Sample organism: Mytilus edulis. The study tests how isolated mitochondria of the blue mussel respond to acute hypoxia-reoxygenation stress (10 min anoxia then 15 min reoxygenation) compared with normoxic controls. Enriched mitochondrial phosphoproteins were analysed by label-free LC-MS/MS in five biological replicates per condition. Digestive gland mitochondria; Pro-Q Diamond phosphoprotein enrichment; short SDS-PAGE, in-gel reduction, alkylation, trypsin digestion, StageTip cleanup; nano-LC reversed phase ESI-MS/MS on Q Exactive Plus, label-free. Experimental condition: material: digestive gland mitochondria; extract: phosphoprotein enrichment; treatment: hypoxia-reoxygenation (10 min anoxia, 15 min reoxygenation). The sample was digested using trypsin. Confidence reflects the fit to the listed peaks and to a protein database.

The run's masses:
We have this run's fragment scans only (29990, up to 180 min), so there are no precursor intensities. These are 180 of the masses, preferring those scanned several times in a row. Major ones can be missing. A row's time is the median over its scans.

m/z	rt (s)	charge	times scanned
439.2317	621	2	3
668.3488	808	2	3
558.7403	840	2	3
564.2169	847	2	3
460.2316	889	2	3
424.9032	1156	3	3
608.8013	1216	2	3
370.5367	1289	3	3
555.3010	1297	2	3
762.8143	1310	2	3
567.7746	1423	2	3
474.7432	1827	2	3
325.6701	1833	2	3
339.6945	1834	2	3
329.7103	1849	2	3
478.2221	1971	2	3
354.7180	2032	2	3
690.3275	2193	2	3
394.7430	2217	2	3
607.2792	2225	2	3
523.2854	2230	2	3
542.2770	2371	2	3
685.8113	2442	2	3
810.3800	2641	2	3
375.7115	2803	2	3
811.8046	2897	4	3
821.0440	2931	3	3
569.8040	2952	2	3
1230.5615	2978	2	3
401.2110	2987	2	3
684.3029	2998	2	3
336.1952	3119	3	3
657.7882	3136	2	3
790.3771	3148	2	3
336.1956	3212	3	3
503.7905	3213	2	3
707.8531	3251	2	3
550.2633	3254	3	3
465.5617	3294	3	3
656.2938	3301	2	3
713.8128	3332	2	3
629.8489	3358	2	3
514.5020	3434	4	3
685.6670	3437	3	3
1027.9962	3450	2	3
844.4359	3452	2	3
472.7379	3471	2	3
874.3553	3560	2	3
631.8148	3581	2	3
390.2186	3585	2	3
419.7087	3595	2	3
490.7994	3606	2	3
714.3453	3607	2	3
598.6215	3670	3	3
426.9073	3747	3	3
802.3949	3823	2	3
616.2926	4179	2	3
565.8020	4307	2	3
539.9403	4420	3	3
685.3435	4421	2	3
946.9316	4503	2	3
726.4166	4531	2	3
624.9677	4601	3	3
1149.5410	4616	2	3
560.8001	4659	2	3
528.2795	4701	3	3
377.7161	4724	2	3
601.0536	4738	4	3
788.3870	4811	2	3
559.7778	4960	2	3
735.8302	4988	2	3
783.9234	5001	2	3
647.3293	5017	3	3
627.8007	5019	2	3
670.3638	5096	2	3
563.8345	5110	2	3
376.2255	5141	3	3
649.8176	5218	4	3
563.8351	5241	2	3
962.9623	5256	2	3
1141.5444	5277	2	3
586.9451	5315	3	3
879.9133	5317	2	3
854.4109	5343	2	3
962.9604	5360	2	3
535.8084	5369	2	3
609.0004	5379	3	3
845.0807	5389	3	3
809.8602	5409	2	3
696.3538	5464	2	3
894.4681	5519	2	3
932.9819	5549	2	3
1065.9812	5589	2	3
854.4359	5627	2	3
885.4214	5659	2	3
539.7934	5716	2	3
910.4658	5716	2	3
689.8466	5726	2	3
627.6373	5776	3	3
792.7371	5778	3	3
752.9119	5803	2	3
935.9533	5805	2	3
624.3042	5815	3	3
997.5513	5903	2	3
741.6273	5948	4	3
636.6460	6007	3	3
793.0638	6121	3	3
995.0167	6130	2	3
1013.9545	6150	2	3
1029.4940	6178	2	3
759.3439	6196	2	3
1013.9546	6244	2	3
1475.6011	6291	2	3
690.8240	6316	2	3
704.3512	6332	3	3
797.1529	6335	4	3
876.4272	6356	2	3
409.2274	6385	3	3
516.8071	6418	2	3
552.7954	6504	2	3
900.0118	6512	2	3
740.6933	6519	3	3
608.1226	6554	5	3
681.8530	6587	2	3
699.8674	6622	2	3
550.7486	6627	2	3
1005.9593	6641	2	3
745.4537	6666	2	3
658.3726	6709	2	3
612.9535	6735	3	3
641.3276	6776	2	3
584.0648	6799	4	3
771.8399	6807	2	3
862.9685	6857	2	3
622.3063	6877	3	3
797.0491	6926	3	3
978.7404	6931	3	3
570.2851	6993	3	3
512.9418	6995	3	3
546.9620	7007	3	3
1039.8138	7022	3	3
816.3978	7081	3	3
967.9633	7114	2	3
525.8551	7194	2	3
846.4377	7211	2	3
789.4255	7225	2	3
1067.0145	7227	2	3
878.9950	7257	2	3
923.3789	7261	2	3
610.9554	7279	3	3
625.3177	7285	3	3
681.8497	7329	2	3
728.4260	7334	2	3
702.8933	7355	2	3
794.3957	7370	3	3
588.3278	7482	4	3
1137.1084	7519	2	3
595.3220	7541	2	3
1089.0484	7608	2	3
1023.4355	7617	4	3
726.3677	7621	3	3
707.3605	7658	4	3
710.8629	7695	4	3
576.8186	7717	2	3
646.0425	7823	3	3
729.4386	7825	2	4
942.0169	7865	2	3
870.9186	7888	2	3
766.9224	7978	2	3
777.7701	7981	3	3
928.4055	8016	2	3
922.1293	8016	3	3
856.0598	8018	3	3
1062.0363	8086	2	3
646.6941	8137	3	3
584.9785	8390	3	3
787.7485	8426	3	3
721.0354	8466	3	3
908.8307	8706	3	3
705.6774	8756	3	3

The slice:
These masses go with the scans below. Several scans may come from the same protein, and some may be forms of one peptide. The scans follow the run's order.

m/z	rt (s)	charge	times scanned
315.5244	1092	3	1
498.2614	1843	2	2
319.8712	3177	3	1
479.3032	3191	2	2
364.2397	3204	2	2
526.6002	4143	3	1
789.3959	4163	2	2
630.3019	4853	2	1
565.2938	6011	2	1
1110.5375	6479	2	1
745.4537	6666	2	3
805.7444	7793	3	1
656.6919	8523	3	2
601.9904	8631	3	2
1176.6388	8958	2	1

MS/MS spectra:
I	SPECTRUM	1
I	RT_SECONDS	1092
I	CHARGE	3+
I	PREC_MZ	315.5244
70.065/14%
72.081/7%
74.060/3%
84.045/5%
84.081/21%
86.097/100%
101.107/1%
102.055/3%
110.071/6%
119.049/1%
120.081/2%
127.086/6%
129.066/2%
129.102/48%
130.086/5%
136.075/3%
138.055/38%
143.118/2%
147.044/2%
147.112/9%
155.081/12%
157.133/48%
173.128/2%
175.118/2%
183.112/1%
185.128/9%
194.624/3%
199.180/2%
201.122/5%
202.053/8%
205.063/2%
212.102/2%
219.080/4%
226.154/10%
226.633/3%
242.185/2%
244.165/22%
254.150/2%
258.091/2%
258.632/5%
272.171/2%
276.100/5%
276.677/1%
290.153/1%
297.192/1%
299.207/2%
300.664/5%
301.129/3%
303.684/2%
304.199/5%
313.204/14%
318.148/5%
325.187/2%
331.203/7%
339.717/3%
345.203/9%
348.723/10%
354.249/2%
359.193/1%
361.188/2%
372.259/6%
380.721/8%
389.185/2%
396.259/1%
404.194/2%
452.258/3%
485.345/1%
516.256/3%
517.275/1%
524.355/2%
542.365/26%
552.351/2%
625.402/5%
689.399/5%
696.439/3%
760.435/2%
Best hit: ALAM[Oxidation]GLKPK
Probability correct: 99%
Source protein: acetyl-CoA C-acyltransferase (MEDL_21777, A0A8S3RL88)
Fragment annotation:
86.097 → imm. L/I
157.133 → a2
129.102 → y1-H2O
542.365 → y5
244.165 → y2
84.081 → imm. K-NH3
70.065 → imm. P
313.204 → y6-CH4SO^2
348.723 → y7-CH4SO^2
226.154 → y2-H2O
147.112 → y1
185.128 → b2
345.203 → y6^2
380.721 → y7^2
372.259 → y3
625.402 → y6-CH4SO
130.086 → y1-NH3
689.399 → y6
318.148 → internal M[Oxidation]GL
276.100 → internal AM[Oxidation]G
219.080 → internal AM[Oxidation]
74.060 → y1^2
696.439 → y7-CH4SO
760.435 → y7
205.063 → internal M[Oxidation]G
242.185 → internal LK
299.207 → internal GLK
389.185 → internal LAM[Oxidation]G
254.150 → y7^3
354.249 → y3-H2O
485.345 → y4
396.259 → internal GLKP
101.107 → imm. K

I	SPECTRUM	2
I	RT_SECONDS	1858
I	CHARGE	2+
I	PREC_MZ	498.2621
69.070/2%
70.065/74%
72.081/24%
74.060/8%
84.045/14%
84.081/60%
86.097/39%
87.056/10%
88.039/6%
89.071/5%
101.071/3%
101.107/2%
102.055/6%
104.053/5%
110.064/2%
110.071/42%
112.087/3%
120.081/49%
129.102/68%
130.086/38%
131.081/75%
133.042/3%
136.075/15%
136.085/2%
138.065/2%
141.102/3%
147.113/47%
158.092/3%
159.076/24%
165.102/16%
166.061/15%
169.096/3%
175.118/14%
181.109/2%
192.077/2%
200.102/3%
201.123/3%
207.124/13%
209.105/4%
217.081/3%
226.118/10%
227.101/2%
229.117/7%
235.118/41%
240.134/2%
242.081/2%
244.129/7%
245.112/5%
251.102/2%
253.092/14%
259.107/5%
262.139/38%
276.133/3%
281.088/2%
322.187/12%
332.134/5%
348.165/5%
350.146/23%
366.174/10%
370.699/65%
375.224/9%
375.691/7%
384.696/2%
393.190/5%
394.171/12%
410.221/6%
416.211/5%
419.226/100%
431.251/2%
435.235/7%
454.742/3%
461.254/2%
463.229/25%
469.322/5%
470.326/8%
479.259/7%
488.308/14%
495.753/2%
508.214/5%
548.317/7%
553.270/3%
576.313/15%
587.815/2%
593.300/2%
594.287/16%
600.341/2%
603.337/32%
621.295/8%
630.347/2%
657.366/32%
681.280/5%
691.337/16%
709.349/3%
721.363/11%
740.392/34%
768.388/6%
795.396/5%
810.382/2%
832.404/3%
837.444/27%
Best hit: SAPHDLIDK
Probability correct: 99%
Source protein: Large ribosomal subunit protein uL11 (MEDL_23283, A0A8S3RQP1)
Fragment annotation:
419.226 → y7^2
131.081 → a2
70.065 → imm. P
129.102 → y1-H2O
370.699 → y6^2
84.081 → imm. K-NH3
147.113 → y1
110.071 → imm. H
235.118 → internal PH
86.097 → imm. L/I
130.086 → y1-NH3
262.139 → y2
740.392 → y6
603.337 → y5
837.444 → y7
463.229 → internal PHDL
159.076 → b2
350.146 → internal PHD
691.337 → internal PHDLID
576.313 → internal PHDLI
253.092 → internal HD
488.308 → y4
207.124 → internal PH-CO
366.174 → internal HDL
375.224 → y3
621.295 → b6
244.129 → y2-H2O
229.117 → internal DL
479.259 → internal HDLI
88.039 → imm. D
410.221 → y7-H2O^2
393.190 → b4
245.112 → y2-NH3
508.214 → b5
201.123 → internal DL-CO
454.742 → y8^2
141.102 → internal AP-CO
169.096 → internal AP
593.300 → a6
101.107 → imm. K

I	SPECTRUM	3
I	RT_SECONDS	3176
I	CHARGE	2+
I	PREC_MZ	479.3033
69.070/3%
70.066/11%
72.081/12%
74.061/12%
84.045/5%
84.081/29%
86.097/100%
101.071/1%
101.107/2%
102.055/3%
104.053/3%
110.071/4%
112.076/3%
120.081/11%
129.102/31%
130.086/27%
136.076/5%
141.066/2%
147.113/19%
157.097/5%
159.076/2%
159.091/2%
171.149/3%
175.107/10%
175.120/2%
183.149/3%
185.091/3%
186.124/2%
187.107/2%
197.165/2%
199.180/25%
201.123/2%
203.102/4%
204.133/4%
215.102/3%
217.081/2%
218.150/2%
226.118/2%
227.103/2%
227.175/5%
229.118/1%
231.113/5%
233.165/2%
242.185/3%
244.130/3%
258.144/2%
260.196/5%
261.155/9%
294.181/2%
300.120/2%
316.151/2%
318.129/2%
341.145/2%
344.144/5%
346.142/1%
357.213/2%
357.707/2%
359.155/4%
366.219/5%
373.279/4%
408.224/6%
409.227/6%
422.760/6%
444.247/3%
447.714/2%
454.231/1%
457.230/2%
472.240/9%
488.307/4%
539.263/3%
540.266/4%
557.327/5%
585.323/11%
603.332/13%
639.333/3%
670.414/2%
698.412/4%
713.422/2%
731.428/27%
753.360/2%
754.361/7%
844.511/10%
Best hit: ILKDDILK
Probability correct: 99%
Source protein: Dihydrolipoamide acetyltransferase component of pyruvate dehydrogenase complex (MEDL_43426, A0A8S3TA35)
Fragment annotation:
86.097 → imm. L/I
129.102 → y1-H2O
84.081 → imm. K-NH3
130.086 → y1-NH3
731.428 → y6
199.180 → a2
147.113 → y1
603.332 → y5
585.323 → b5
844.511 → y7
472.240 → internal LKDD
422.760 → y7^2
344.144 → internal DDI
260.196 → y2
227.175 → b2
366.219 → y6^2
557.327 → a5
373.279 → y3
698.412 → b6
359.155 → internal KDD
488.307 → y4
242.185 → y2-H2O
244.130 → internal KD
357.707 → y6-NH3^2
670.414 → a6
201.123 → internal DI-CO
457.230 → internal DDIL
357.213 → y6-H2O^2
713.422 → y6-H2O
101.107 → imm. K
229.118 → internal DI
Looks chimeric with: TTDVMFGGK, charge 2, m/z 478.23; its peaks: b2 203.102, y2 204.133, y3 261.155, b3 318.129, y4 408.224, y5 539.263, y7 753.360

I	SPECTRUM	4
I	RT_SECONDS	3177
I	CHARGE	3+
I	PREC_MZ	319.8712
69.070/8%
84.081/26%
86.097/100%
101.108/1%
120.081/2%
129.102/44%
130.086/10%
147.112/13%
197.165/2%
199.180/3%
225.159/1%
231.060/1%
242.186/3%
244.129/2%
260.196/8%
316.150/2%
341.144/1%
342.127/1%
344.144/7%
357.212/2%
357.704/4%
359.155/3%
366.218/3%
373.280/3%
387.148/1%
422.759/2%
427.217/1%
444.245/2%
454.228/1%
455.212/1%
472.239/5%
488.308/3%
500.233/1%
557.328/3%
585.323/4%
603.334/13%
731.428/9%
The same neutral mass as scan 3, at another charge and at about the same time. Shared peaks include scan 3's y1, y2, y3, y4, y5, y6, y6^2 and y7^2.
Best hit: ILKDDILK
Probability correct: 99%
Source protein: Dihydrolipoamide acetyltransferase component of pyruvate dehydrogenase complex (MEDL_43426, A0A8S3TA35)
Fragment annotation:
86.097 → imm. L/I
129.102 → y1-H2O
84.081 → imm. K-NH3
147.112 → y1
603.334 → y5
130.086 → y1-NH3
731.428 → y6
260.196 → y2
344.144 → internal DDI
472.239 → internal LKDD
585.323 → b5
357.704 → y6-NH3^2
359.155 → internal KDD
199.180 → a2
242.186 → y2-H2O
373.280 → y3
557.328 → a5
488.308 → y4
366.218 → y6^2
422.759 → y7^2
357.212 → y6-H2O^2
244.129 → internal KD
231.060 → internal DD
101.108 → imm. K

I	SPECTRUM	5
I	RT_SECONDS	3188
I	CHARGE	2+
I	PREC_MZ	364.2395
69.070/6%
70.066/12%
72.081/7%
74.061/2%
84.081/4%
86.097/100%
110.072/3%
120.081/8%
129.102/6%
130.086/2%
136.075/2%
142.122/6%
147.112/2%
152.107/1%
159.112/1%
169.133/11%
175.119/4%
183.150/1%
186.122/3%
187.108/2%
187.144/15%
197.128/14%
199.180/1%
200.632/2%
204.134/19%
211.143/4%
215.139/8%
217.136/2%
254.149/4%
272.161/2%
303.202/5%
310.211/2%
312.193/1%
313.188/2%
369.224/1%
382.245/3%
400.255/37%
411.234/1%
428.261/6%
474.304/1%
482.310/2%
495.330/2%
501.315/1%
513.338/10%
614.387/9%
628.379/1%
Best hit: ITLPVGK
Probability correct: 99%
Source protein: Dihydrolipoamide acetyltransferase component of pyruvate dehydrogenase complex (MEDL_43426, A0A8S3TA35)
Fragment annotation:
86.097 → imm. L/I
400.255 → y4
204.134 → y2
187.144 → a2
197.128 → b2-H2O
70.066 → imm. P
513.338 → y5
614.387 → y6
215.139 → b2
72.081 → imm. V
129.102 → y1-H2O
303.202 → y3
211.143 → internal LP
84.081 → imm. K-NH3
254.149 → internal PVG
186.122 → y2-H2O
382.245 → y4-H2O
147.112 → y1
310.211 → b3-H2O
130.086 → y1-NH3
187.108 → y2-NH3
200.632 → y4^2
74.061 → imm. T
183.150 → internal LP-CO
312.193 → internal TLP

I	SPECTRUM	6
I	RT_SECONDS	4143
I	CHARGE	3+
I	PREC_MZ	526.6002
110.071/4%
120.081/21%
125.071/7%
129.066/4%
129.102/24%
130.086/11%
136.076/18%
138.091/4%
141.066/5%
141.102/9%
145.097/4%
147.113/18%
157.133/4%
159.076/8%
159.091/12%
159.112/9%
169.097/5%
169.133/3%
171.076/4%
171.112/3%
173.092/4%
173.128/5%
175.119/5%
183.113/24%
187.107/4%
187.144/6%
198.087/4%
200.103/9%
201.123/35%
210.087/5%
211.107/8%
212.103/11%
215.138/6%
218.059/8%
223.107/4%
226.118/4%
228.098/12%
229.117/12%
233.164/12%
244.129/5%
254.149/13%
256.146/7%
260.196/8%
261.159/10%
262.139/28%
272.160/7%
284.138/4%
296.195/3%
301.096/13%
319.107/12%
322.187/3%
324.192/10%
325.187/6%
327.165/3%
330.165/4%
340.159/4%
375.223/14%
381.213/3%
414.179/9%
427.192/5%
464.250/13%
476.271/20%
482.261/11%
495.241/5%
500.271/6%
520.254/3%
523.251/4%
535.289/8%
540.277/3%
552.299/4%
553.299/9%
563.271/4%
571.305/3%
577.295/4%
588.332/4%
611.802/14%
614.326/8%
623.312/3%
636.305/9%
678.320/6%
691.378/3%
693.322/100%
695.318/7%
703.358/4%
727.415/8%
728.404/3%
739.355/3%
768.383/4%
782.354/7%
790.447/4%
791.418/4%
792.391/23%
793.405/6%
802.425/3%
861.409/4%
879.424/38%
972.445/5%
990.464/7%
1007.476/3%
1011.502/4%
Best hit: EVLGTAQSVGC[Carbamidomethyl]TIDK
Probability correct: 99%
Source protein: Large ribosomal subunit protein uL11 (MEDL_23283, A0A8S3RQP1)
Fragment annotation:
693.322 → y6
879.424 → y8
201.123 → a2
262.139 → y2
129.102 → y1-H2O
792.391 → y7
476.271 → y4
147.113 → y1
375.223 → y3
254.149 → internal LGT-H2O
301.096 → internal GC[Carbamidomethyl]T-H2O
229.117 → b2
319.107 → internal GC[Carbamidomethyl]T
130.086 → y1-NH3
482.261 → b5-H2O
324.192 → b3-H2O
159.112 → internal SV-CO
553.299 → b6-H2O
636.305 → y5
200.103 → internal AQ
211.107 → b2-H2O
218.059 → internal GC[Carbamidomethyl]
159.076 → internal GT
272.160 → internal LGT
187.144 → internal TI-CO
215.138 → internal TI
500.271 → b5
495.241 → y9-H2O^2
141.066 → internal GT-H2O
244.129 → y2-H2O
169.097 → internal SV-H2O
768.383 → b8-H2O
861.409 → y8-H2O
330.165 → internal TID
187.107 → internal SV
145.097 → internal TA-CO
173.092 → internal TA
171.112 → internal LG
571.305 → b6
381.213 → b4-H2O
1007.476 → y9

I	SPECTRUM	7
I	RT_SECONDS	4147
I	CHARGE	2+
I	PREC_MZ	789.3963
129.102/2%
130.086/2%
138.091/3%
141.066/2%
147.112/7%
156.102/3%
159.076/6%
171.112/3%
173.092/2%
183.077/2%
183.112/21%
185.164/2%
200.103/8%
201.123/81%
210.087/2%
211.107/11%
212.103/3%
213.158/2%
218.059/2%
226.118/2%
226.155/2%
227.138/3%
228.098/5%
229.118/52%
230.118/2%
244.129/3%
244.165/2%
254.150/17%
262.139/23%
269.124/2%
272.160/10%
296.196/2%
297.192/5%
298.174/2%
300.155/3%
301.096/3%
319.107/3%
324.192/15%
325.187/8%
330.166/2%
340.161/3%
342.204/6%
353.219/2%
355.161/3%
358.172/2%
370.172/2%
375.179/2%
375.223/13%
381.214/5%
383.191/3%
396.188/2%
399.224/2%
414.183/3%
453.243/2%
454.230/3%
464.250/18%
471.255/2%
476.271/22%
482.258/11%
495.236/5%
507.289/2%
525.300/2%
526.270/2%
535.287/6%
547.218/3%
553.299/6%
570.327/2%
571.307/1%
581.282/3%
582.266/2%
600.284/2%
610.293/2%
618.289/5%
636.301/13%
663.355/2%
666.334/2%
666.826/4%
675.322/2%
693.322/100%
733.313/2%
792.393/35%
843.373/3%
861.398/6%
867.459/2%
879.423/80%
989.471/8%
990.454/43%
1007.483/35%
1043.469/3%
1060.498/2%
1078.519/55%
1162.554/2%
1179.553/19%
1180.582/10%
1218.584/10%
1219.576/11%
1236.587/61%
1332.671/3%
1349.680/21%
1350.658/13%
The same neutral mass as scan 6, in a different charge state and at about the same time. The peaks in common include that scan's y2, y3, y4, y5, y6, y7, y8 and y9.
Best hit: EVLGTAQSVGC[Carbamidomethyl]TIDK
Probability correct: 99%
Source protein: Large ribosomal subunit protein uL11 (MEDL_23283, A0A8S3RQP1)
Fragment annotation:
693.322 → y6
201.123 → a2
879.423 → y8
1236.587 → y12
1078.519 → y10
229.118 → b2
990.454 → y9-NH3
792.393 → y7
1007.483 → y9
262.139 → y2
476.271 → y4
1349.680 → y13
254.150 → internal LGT-H2O
324.192 → b3-H2O
375.223 → y3
636.301 → y5
211.107 → b2-H2O
482.258 → b5-H2O
272.160 → internal LGT
1218.584 → y12-H2O
989.471 → y9-H2O
200.103 → internal AQ
147.112 → y1
342.204 → b3
159.076 → internal GT
553.299 → b6-H2O
381.214 → b4-H2O
495.236 → y9-H2O^2
618.289 → y5-H2O
666.826 → y13-NH3^2
244.129 → y2-H2O
319.107 → internal GC[Carbamidomethyl]T
301.096 → internal GC[Carbamidomethyl]T-H2O
171.112 → internal LG
581.282 → y11-H2O^2
130.086 → y1-NH3
141.066 → internal GT-H2O
173.092 → internal TA
218.059 → internal GC[Carbamidomethyl]
1060.498 → y10-H2O
666.334 → y13-H2O^2
358.172 → internal GTAQ
129.102 → y1-H2O
867.459 → b9-H2O
330.166 → internal TID
399.224 → b4
185.164 → internal VL-CO
213.158 → internal VL
571.307 → b6

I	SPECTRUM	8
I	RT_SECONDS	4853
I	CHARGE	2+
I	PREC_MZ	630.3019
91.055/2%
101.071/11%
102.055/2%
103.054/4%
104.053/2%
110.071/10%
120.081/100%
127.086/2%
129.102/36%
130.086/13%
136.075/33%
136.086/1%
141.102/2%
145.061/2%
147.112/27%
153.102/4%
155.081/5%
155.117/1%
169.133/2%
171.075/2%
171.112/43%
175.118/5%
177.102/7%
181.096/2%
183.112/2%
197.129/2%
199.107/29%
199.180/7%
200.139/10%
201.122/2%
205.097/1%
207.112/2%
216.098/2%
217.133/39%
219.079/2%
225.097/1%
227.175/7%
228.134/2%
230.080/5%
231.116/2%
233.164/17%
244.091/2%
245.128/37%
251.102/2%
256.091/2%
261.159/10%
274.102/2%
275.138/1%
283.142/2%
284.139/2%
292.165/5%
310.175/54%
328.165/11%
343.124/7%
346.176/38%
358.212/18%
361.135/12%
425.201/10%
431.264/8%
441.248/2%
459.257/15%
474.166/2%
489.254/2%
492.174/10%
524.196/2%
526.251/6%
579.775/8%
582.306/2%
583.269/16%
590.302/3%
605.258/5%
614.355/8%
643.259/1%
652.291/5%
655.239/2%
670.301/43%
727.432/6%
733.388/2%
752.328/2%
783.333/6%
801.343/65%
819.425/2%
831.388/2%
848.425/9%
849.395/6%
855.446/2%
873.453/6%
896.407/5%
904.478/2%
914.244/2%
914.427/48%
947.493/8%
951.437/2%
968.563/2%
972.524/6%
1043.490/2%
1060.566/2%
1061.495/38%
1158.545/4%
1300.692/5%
Best hit: TPFLMSGTDYK
Probability correct: 99%
Source protein: acetyl-CoA C-acyltransferase (MEDL_21777, A0A8S3RL88)
Fragment annotation:
120.081 → imm. F
801.343 → y7
310.175 → y2
914.427 → y8
670.301 → y6
171.112 → a2
217.133 → internal PF-CO
346.176 → b3
1061.495 → y9
245.128 → internal PF
129.102 → y1-H2O
136.075 → imm. Y
199.107 → b2
147.112 → y1
358.212 → internal PFL
233.164 → internal FL-CO
583.269 → y5
459.257 → b4
130.086 → y1-NH3
361.135 → internal SGTD
328.165 → b3-H2O
425.201 → y3
261.159 → internal FL
579.775 → y10^2
431.264 → a4
783.333 → y7-H2O
526.251 → y4
652.291 → y6-H2O
896.407 → y8-H2O
292.165 → y2-H2O
1158.545 → y10
590.302 → b5
145.061 → internal SG
441.248 → b4-H2O
181.096 → b2-H2O
256.091 → internal GTD-H2O
489.254 → internal PFLM
1043.490 → y9-H2O
274.102 → internal GTD
104.053 → imm. M
219.079 → internal MS

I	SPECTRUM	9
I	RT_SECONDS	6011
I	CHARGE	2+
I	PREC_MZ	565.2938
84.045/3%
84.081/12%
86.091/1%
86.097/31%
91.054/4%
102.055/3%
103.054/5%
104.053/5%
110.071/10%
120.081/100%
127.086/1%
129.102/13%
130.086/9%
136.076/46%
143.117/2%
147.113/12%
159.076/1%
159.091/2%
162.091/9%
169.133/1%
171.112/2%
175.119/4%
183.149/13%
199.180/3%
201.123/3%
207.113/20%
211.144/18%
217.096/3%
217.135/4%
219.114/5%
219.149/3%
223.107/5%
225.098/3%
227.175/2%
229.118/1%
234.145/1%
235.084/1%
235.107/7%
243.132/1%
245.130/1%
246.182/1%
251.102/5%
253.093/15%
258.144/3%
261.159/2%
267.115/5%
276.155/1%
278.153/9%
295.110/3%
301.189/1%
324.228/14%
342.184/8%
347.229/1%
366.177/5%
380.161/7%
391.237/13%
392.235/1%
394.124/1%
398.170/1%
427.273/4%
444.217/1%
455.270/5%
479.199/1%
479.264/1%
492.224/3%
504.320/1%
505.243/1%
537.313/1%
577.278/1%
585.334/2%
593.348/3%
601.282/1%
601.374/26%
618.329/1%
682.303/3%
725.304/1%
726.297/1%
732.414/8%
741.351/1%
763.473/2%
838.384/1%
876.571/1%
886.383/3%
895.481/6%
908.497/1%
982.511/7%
Best hit: FSYMPIIMK
Probability correct: 99%
Source protein: Dihydrolipoamide acetyltransferase component of pyruvate dehydrogenase complex (MEDL_43426, A0A8S3TA35)
Fragment annotation:
120.081 → imm. F
136.076 → imm. Y
86.097 → imm. L/I
601.374 → y5
207.113 → a2
211.144 → internal PI
324.228 → internal PII
391.237 → y3
129.102 → y1-H2O
183.149 → internal PI-CO
84.081 → imm. K-NH3
147.113 → y1
130.086 → y1-NH3
278.153 → y2
342.184 → internal MPI
732.414 → y6
235.107 → b2
380.161 → b3-H2O
982.511 → y8
895.481 → y7
104.053 → imm. M
455.270 → internal MPII
251.102 → internal SY
267.115 → internal YM-CO
223.107 → internal SY-CO
217.135 → internal IM-CO
217.096 → b2-H2O
199.180 → internal II-CO
295.110 → internal YM
227.175 → internal II
245.130 → internal IM
504.320 → y4
479.199 → internal SYMP
505.243 → internal YMPI
301.189 → y5^2
398.170 → b3
Looks chimeric with: DNGMHAVIIYDDLSK, charge 3, m/z 564.27; its peaks: y2 234.145, y3 347.229, y5 577.278, b7 725.304, b8 838.384

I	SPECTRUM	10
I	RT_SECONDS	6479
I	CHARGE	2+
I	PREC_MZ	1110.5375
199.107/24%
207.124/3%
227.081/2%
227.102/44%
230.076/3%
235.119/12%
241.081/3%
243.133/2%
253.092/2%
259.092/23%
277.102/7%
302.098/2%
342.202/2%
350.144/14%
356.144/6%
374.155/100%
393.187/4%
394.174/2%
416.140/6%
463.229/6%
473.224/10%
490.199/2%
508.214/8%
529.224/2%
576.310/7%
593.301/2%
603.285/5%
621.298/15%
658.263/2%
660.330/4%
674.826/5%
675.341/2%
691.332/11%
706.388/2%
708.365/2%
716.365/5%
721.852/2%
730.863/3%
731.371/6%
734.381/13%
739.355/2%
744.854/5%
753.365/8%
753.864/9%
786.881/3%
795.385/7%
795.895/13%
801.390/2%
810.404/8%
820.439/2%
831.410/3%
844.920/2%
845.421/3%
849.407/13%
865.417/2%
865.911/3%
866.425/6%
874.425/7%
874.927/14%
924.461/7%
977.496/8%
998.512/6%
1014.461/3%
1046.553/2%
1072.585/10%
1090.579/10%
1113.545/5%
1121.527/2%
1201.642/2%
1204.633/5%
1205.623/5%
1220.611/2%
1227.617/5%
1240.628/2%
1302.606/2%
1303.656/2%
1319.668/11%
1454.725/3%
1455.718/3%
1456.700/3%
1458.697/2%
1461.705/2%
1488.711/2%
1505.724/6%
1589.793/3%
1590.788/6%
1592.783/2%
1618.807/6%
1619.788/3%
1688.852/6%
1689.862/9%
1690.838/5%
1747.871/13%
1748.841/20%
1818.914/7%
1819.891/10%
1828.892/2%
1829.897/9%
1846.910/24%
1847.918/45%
Against scan 2, this peptide measures about 1224.55 Da heavier. Shared peaks include scan 2's b4, b5 and b6.
Best hit: SAPHDLIDKINDGELEVPEE
Probability correct: 99%
Source protein: Large ribosomal subunit protein uL11 (MEDL_23283, A0A8S3RQP1)
Fragment annotation:
374.155 → y3
1847.918 → b17 iso1
227.102 → internal PE
199.107 → internal PE-CO
1846.910 → b17
259.092 → y2-H2O
621.298 → b6
350.144 → internal PHD
874.927 → b16^2 iso1
734.381 → b7
1747.871 → b16
849.407 → b8
235.119 → internal PH
1319.668 → b12
1072.585 → b10-H2O
1090.579 → b10
473.224 → y4
753.864 → b14^2 iso1
1829.897 → b17-NH3
508.214 → b5
753.365 → b14^2
977.496 → b9
576.310 → internal PHDLI
277.102 → y2
874.425 → b16^2
1818.914 → a17
463.229 → internal PHDL
356.144 → y3-H2O
1505.724 → b14
1618.807 → b15
416.140 → internal NDGE
603.285 → b6-H2O
1204.633 → b11
716.365 → b7-H2O
744.854 → b14-NH3^2
393.187 → b4
660.330 → b12^2
865.911 → b16-NH3^2
207.124 → internal PH-CO
230.076 → internal ND
831.410 → b8-H2O
243.133 → internal EL
490.199 → b5-H2O
865.417 → b16-H2O^2
342.202 → internal DLI
593.301 → a6
706.388 → a7
801.390 → b15-NH3^2
1828.892 → b17-H2O
1488.711 → b14-NH3
253.092 → internal HD
302.098 → internal DGE

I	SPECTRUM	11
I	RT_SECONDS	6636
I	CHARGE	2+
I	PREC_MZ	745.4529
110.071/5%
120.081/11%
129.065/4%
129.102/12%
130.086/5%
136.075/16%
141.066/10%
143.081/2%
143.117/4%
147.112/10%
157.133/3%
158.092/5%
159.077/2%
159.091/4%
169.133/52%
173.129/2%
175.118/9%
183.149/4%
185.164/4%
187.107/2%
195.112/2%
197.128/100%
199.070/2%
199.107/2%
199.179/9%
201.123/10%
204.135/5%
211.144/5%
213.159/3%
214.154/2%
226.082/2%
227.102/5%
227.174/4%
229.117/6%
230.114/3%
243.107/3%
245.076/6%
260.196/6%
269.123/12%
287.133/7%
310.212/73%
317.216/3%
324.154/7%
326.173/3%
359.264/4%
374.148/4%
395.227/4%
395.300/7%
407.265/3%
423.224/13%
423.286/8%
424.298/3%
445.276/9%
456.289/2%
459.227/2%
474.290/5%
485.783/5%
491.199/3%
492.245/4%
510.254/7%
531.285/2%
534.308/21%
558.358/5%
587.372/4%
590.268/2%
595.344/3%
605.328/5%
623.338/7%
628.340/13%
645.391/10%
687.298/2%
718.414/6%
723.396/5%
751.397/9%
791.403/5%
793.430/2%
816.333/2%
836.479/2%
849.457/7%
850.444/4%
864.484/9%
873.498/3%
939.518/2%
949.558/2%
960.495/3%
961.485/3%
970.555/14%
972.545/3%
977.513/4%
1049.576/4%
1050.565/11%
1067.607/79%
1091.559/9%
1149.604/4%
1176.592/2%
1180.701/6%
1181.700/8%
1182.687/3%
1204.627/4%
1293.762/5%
Best hit: PVILPPEVSIGALGK
Probability correct: 99%
Source protein: Dihydrolipoamide acetyltransferase component of pyruvate dehydrogenase complex (MEDL_43426, A0A8S3TA35)
Fragment annotation:
197.128 → b2
1067.607 → y11
310.212 → b3
169.133 → a2
534.308 → y11^2
970.555 → y10
423.224 → internal PPEV
129.102 → y1-H2O
645.391 → y7
201.123 → internal SI
147.112 → y1
445.276 → y5
199.179 → internal IL-CO
1181.700 → y12 iso1
324.154 → internal PPE
623.338 → internal PPEVSI
510.254 → internal PPEVS
229.117 → internal EV
1180.701 → y12
204.135 → y2
485.783 → y10^2
130.086 → y1-NH3
211.144 → internal LP
1293.762 → y13
227.102 → internal PE
558.358 → y6
227.174 → internal IL
183.149 → internal LP-CO
185.164 → internal VI-CO
129.065 → internal GA
317.216 → y3
213.159 → internal VI
873.498 → y9
187.107 → y2-NH3
199.107 → internal PE-CO
173.129 → internal SI-CO
195.112 → internal PP

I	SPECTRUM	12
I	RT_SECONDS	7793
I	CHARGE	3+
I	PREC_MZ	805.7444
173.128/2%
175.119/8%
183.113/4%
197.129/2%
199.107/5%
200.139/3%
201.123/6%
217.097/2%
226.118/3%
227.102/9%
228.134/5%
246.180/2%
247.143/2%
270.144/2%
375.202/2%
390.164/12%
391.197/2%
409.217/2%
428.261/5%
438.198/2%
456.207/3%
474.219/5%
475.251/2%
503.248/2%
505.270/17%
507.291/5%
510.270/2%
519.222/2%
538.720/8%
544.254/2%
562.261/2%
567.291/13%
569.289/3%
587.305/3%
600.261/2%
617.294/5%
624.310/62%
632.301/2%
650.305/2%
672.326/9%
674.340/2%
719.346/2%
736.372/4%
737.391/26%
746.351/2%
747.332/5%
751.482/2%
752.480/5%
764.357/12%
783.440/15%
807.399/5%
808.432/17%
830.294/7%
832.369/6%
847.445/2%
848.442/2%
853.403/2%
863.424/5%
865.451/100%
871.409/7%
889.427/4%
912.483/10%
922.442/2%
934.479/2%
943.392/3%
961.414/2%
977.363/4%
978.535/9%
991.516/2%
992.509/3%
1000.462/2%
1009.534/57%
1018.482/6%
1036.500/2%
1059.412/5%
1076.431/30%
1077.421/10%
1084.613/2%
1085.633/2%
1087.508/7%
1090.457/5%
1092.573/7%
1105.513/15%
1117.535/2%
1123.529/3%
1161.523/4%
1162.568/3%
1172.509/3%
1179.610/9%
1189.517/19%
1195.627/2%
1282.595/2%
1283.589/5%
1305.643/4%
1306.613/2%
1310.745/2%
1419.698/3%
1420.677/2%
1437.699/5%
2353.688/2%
Best hit: LGTSDLSGGTFSLSNIGAIGGTYAR
Probability correct: 99%
Source protein: Dihydrolipoamide acetyltransferase component of pyruvate dehydrogenase complex (MEDL_43426, A0A8S3TA35)
Fragment annotation:
865.451 → y9
624.310 → y6
737.391 → y7
808.432 → y8
1105.513 → b12-H2O
567.291 → y5
978.535 → y10
1179.610 → y12
175.119 → y1
1092.573 → y11
871.409 → b10-H2O
201.123 → internal LS
1018.482 → b11-H2O
228.134 → internal NI
1437.699 → b15
474.219 → b5
1305.643 → b14-H2O
889.427 → b10
183.113 → internal LS-H2O
1123.529 → b12
456.207 → b5-H2O
587.305 → b6
200.139 → internal NI-CO
569.289 → b6-H2O
510.270 → y4
674.340 → b7
847.445 → y9-H2O
1420.677 → b15-NH3
1036.500 → b11
409.217 → y3
173.128 → internal LS-CO

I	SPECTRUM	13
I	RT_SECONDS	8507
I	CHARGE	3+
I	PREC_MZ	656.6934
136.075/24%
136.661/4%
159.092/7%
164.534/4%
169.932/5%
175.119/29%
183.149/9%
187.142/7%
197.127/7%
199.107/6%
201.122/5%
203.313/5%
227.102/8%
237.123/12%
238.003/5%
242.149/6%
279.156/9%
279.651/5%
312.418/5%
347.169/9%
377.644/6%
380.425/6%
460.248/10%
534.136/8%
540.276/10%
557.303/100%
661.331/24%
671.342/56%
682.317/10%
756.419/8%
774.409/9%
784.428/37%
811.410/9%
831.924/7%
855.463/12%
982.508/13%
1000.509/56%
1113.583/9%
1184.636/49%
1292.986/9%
Best hit: EDFLRIPELAINPLGDR
Probability correct: 99%
Source protein: Sulfhydryl light chain (MEDL_14103, A0A8S3R2S6)
Fragment annotation:
557.303 → y5
1000.509 → b8
671.342 → y6
1184.636 → b10
784.428 → y7
175.119 → y1
661.331 → b5
982.508 → b8-H2O
855.463 → y8
460.248 → y4
540.276 → y5-NH3
279.156 → y5^2
1113.583 → b9
774.409 → b6
347.169 → y3
227.102 → internal PE
199.107 → internal PE-CO

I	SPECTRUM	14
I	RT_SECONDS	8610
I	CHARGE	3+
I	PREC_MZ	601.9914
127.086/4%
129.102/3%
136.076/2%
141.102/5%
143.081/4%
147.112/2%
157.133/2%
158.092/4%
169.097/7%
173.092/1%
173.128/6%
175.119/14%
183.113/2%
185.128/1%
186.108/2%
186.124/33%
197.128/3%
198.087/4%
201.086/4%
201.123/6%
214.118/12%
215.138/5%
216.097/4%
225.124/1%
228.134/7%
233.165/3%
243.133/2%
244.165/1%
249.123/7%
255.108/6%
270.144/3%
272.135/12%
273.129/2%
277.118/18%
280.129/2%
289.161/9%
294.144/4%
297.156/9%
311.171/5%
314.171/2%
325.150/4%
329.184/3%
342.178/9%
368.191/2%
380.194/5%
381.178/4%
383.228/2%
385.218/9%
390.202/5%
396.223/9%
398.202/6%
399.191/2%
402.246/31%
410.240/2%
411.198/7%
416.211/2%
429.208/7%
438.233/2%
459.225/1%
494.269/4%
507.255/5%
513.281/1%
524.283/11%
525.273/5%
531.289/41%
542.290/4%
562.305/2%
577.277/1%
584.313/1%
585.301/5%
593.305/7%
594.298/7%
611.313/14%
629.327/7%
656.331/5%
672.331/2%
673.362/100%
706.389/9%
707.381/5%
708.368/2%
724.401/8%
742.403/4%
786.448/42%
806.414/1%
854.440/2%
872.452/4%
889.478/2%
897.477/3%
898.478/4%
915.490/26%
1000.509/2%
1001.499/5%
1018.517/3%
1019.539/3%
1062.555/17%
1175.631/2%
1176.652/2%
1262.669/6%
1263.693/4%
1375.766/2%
Best hit: NVQSLSIFELAAELNR
Probability correct: 99%
Source protein: Dihydrolipoamide acetyltransferase component of pyruvate dehydrogenase complex (MEDL_43426, A0A8S3TA35)
Fragment annotation:
673.362 → y6
786.448 → y7
531.289 → y4
186.124 → a2
402.246 → y3
915.490 → y8
277.118 → internal FE
1062.555 → y9
175.119 → y1
611.313 → b6-H2O
272.135 → y2-NH3
214.118 → b2
524.283 → b5-H2O
385.218 → y3-NH3
342.178 → b3
289.161 → y2
724.401 → b7-H2O
429.208 → b4
411.198 → b4-H2O
629.327 → b6
249.123 → internal FE-CO
228.134 → internal VQ
1262.669 → y11
173.128 → internal SL-CO
201.123 → internal SL
311.171 → internal QSL-H2O
525.273 → b5-NH3
390.202 → internal IFE
215.138 → internal EL-CO
585.301 → y5-NH3
1001.499 → b9-NH3
656.331 → y6-NH3
542.290 → b5
325.150 → b3-NH3
216.097 → internal QS
198.087 → internal QS-H2O
201.086 → internal AE
898.478 → y8-H2O iso1
158.092 → y1-NH3
742.403 → b7
143.081 → internal AA
872.452 → b8-NH3
897.477 → y8-H2O
1018.517 → b9
329.184 → internal QSL
243.133 → internal EL
157.133 → internal LA-CO
1175.631 → y10
314.171 → internal ELA
183.113 → internal SL-H2O
416.211 → internal QSLS
1000.509 → b9-H2O
889.478 → b8
1375.766 → y12
513.281 → y4-H2O
185.128 → internal LA
173.092 → internal AE-CO
225.124 → internal EL-H2O
584.313 → y5-H2O

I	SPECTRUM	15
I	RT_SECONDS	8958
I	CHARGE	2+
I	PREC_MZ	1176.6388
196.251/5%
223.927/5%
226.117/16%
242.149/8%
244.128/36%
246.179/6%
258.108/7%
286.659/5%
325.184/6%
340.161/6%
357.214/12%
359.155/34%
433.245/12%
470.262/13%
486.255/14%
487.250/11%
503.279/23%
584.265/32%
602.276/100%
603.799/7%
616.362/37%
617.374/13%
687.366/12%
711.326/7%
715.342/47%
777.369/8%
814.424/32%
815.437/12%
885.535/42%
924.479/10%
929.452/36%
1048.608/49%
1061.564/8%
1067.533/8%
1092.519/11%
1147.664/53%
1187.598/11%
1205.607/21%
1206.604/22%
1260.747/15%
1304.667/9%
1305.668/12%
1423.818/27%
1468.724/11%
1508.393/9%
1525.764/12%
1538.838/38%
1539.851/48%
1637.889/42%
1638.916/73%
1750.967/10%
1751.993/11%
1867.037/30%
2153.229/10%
Best hit: SGVDKDIVDYIVYGIVIQEVK
Probability correct: 99%
Source protein: acetyl-CoA C-acyltransferase (MEDL_21777, A0A8S3RL88)
Fragment annotation:
602.276 → b6
1147.664 → y10
1048.608 → y9
1539.851 → y13 iso1
885.535 → y8
1637.889 → y14
1538.838 → y13
616.362 → y5
929.452 → b9
244.128 → b3
359.155 → b4
814.424 → b8
584.265 → b6-H2O
1423.818 → y12
503.279 → y4
1206.604 → b11 iso1
1205.607 → b11
226.117 → b3-H2O
1260.747 → y11
486.255 → y4-NH3
357.214 → y3-H2O
433.245 → internal IVYG
1305.668 → b12 iso1
487.250 → b5
1092.519 → b10
1187.598 → b11-H2O
1750.967 → y15
1304.667 → b12
242.149 → internal IQ
258.108 → internal QE
246.179 → y2

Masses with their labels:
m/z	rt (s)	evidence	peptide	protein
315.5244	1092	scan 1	ALAM[Oxidation]GLKPK	acetyl-CoA C-acyltransferase (A0A8S3RL88)
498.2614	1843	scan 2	SAPHDLIDK	Large ribosomal subunit protein uL11 (A0A8S3RQP1)
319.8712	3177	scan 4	ILKDDILK	Dihydrolipoamide acetyltransferase component of pyruvate dehydrogenase complex (A0A8S3TA35)
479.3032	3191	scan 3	ILKDDILK	Dihydrolipoamide acetyltransferase component of pyruvate dehydrogenase complex (A0A8S3TA35)
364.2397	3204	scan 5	ITLPVGK	Dihydrolipoamide acetyltransferase component of pyruvate dehydrogenase complex (A0A8S3TA35)
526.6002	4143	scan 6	EVLGTAQSVGC[Carbamidomethyl]TIDK	Large ribosomal subunit protein uL11 (A0A8S3RQP1)
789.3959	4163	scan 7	EVLGTAQSVGC[Carbamidomethyl]TIDK	Large ribosomal subunit protein uL11 (A0A8S3RQP1)
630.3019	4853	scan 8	TPFLMSGTDYK	acetyl-CoA C-acyltransferase (A0A8S3RL88)
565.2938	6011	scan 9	FSYMPIIMK	Dihydrolipoamide acetyltransferase component of pyruvate dehydrogenase complex (A0A8S3TA35)
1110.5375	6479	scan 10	SAPHDLIDKINDGELEVPEE	Large ribosomal subunit protein uL11 (A0A8S3RQP1)
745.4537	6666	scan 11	PVILPPEVSIGALGK	Dihydrolipoamide acetyltransferase component of pyruvate dehydrogenase complex (A0A8S3TA35)
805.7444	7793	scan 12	LGTSDLSGGTFSLSNIGAIGGTYAR	Dihydrolipoamide acetyltransferase component of pyruvate dehydrogenase complex (A0A8S3TA35)
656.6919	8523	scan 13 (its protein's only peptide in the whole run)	EDFLRIPELAINPLGDR	Sulfhydryl light chain (A0A8S3R2S6) (rests on one peptide)
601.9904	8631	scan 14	NVQSLSIFELAAELNR	Dihydrolipoamide acetyltransferase component of pyruvate dehydrogenase complex (A0A8S3TA35)
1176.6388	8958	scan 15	SGVDKDIVDYIVYGIVIQEVK	acetyl-CoA C-acyltransferase (A0A8S3RL88)

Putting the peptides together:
- Scans 1, 8 and 15: 3 peptides of acetyl-CoA C-acyltransferase (MEDL_21777, A0A8S3RL88). These scans cover residues 57-67, 86-106 and 323-331 of its 446 residues.
- Scans 2, 6, 7 and 10: 3 peptides of Large ribosomal subunit protein uL11 (MEDL_23283, A0A8S3RQP1). These scans cover residues 131-165 of its 165 residues.
- Scans 3, 4, 5, 9, 11, 12 and 14: 6 peptides of Dihydrolipoamide acetyltransferase component of pyruvate dehydrogenase complex (MEDL_43426, A0A8S3TA35). These scans cover residues 205-212, 255-261, 316-324, 372-387 and 397-436 of its 493 residues.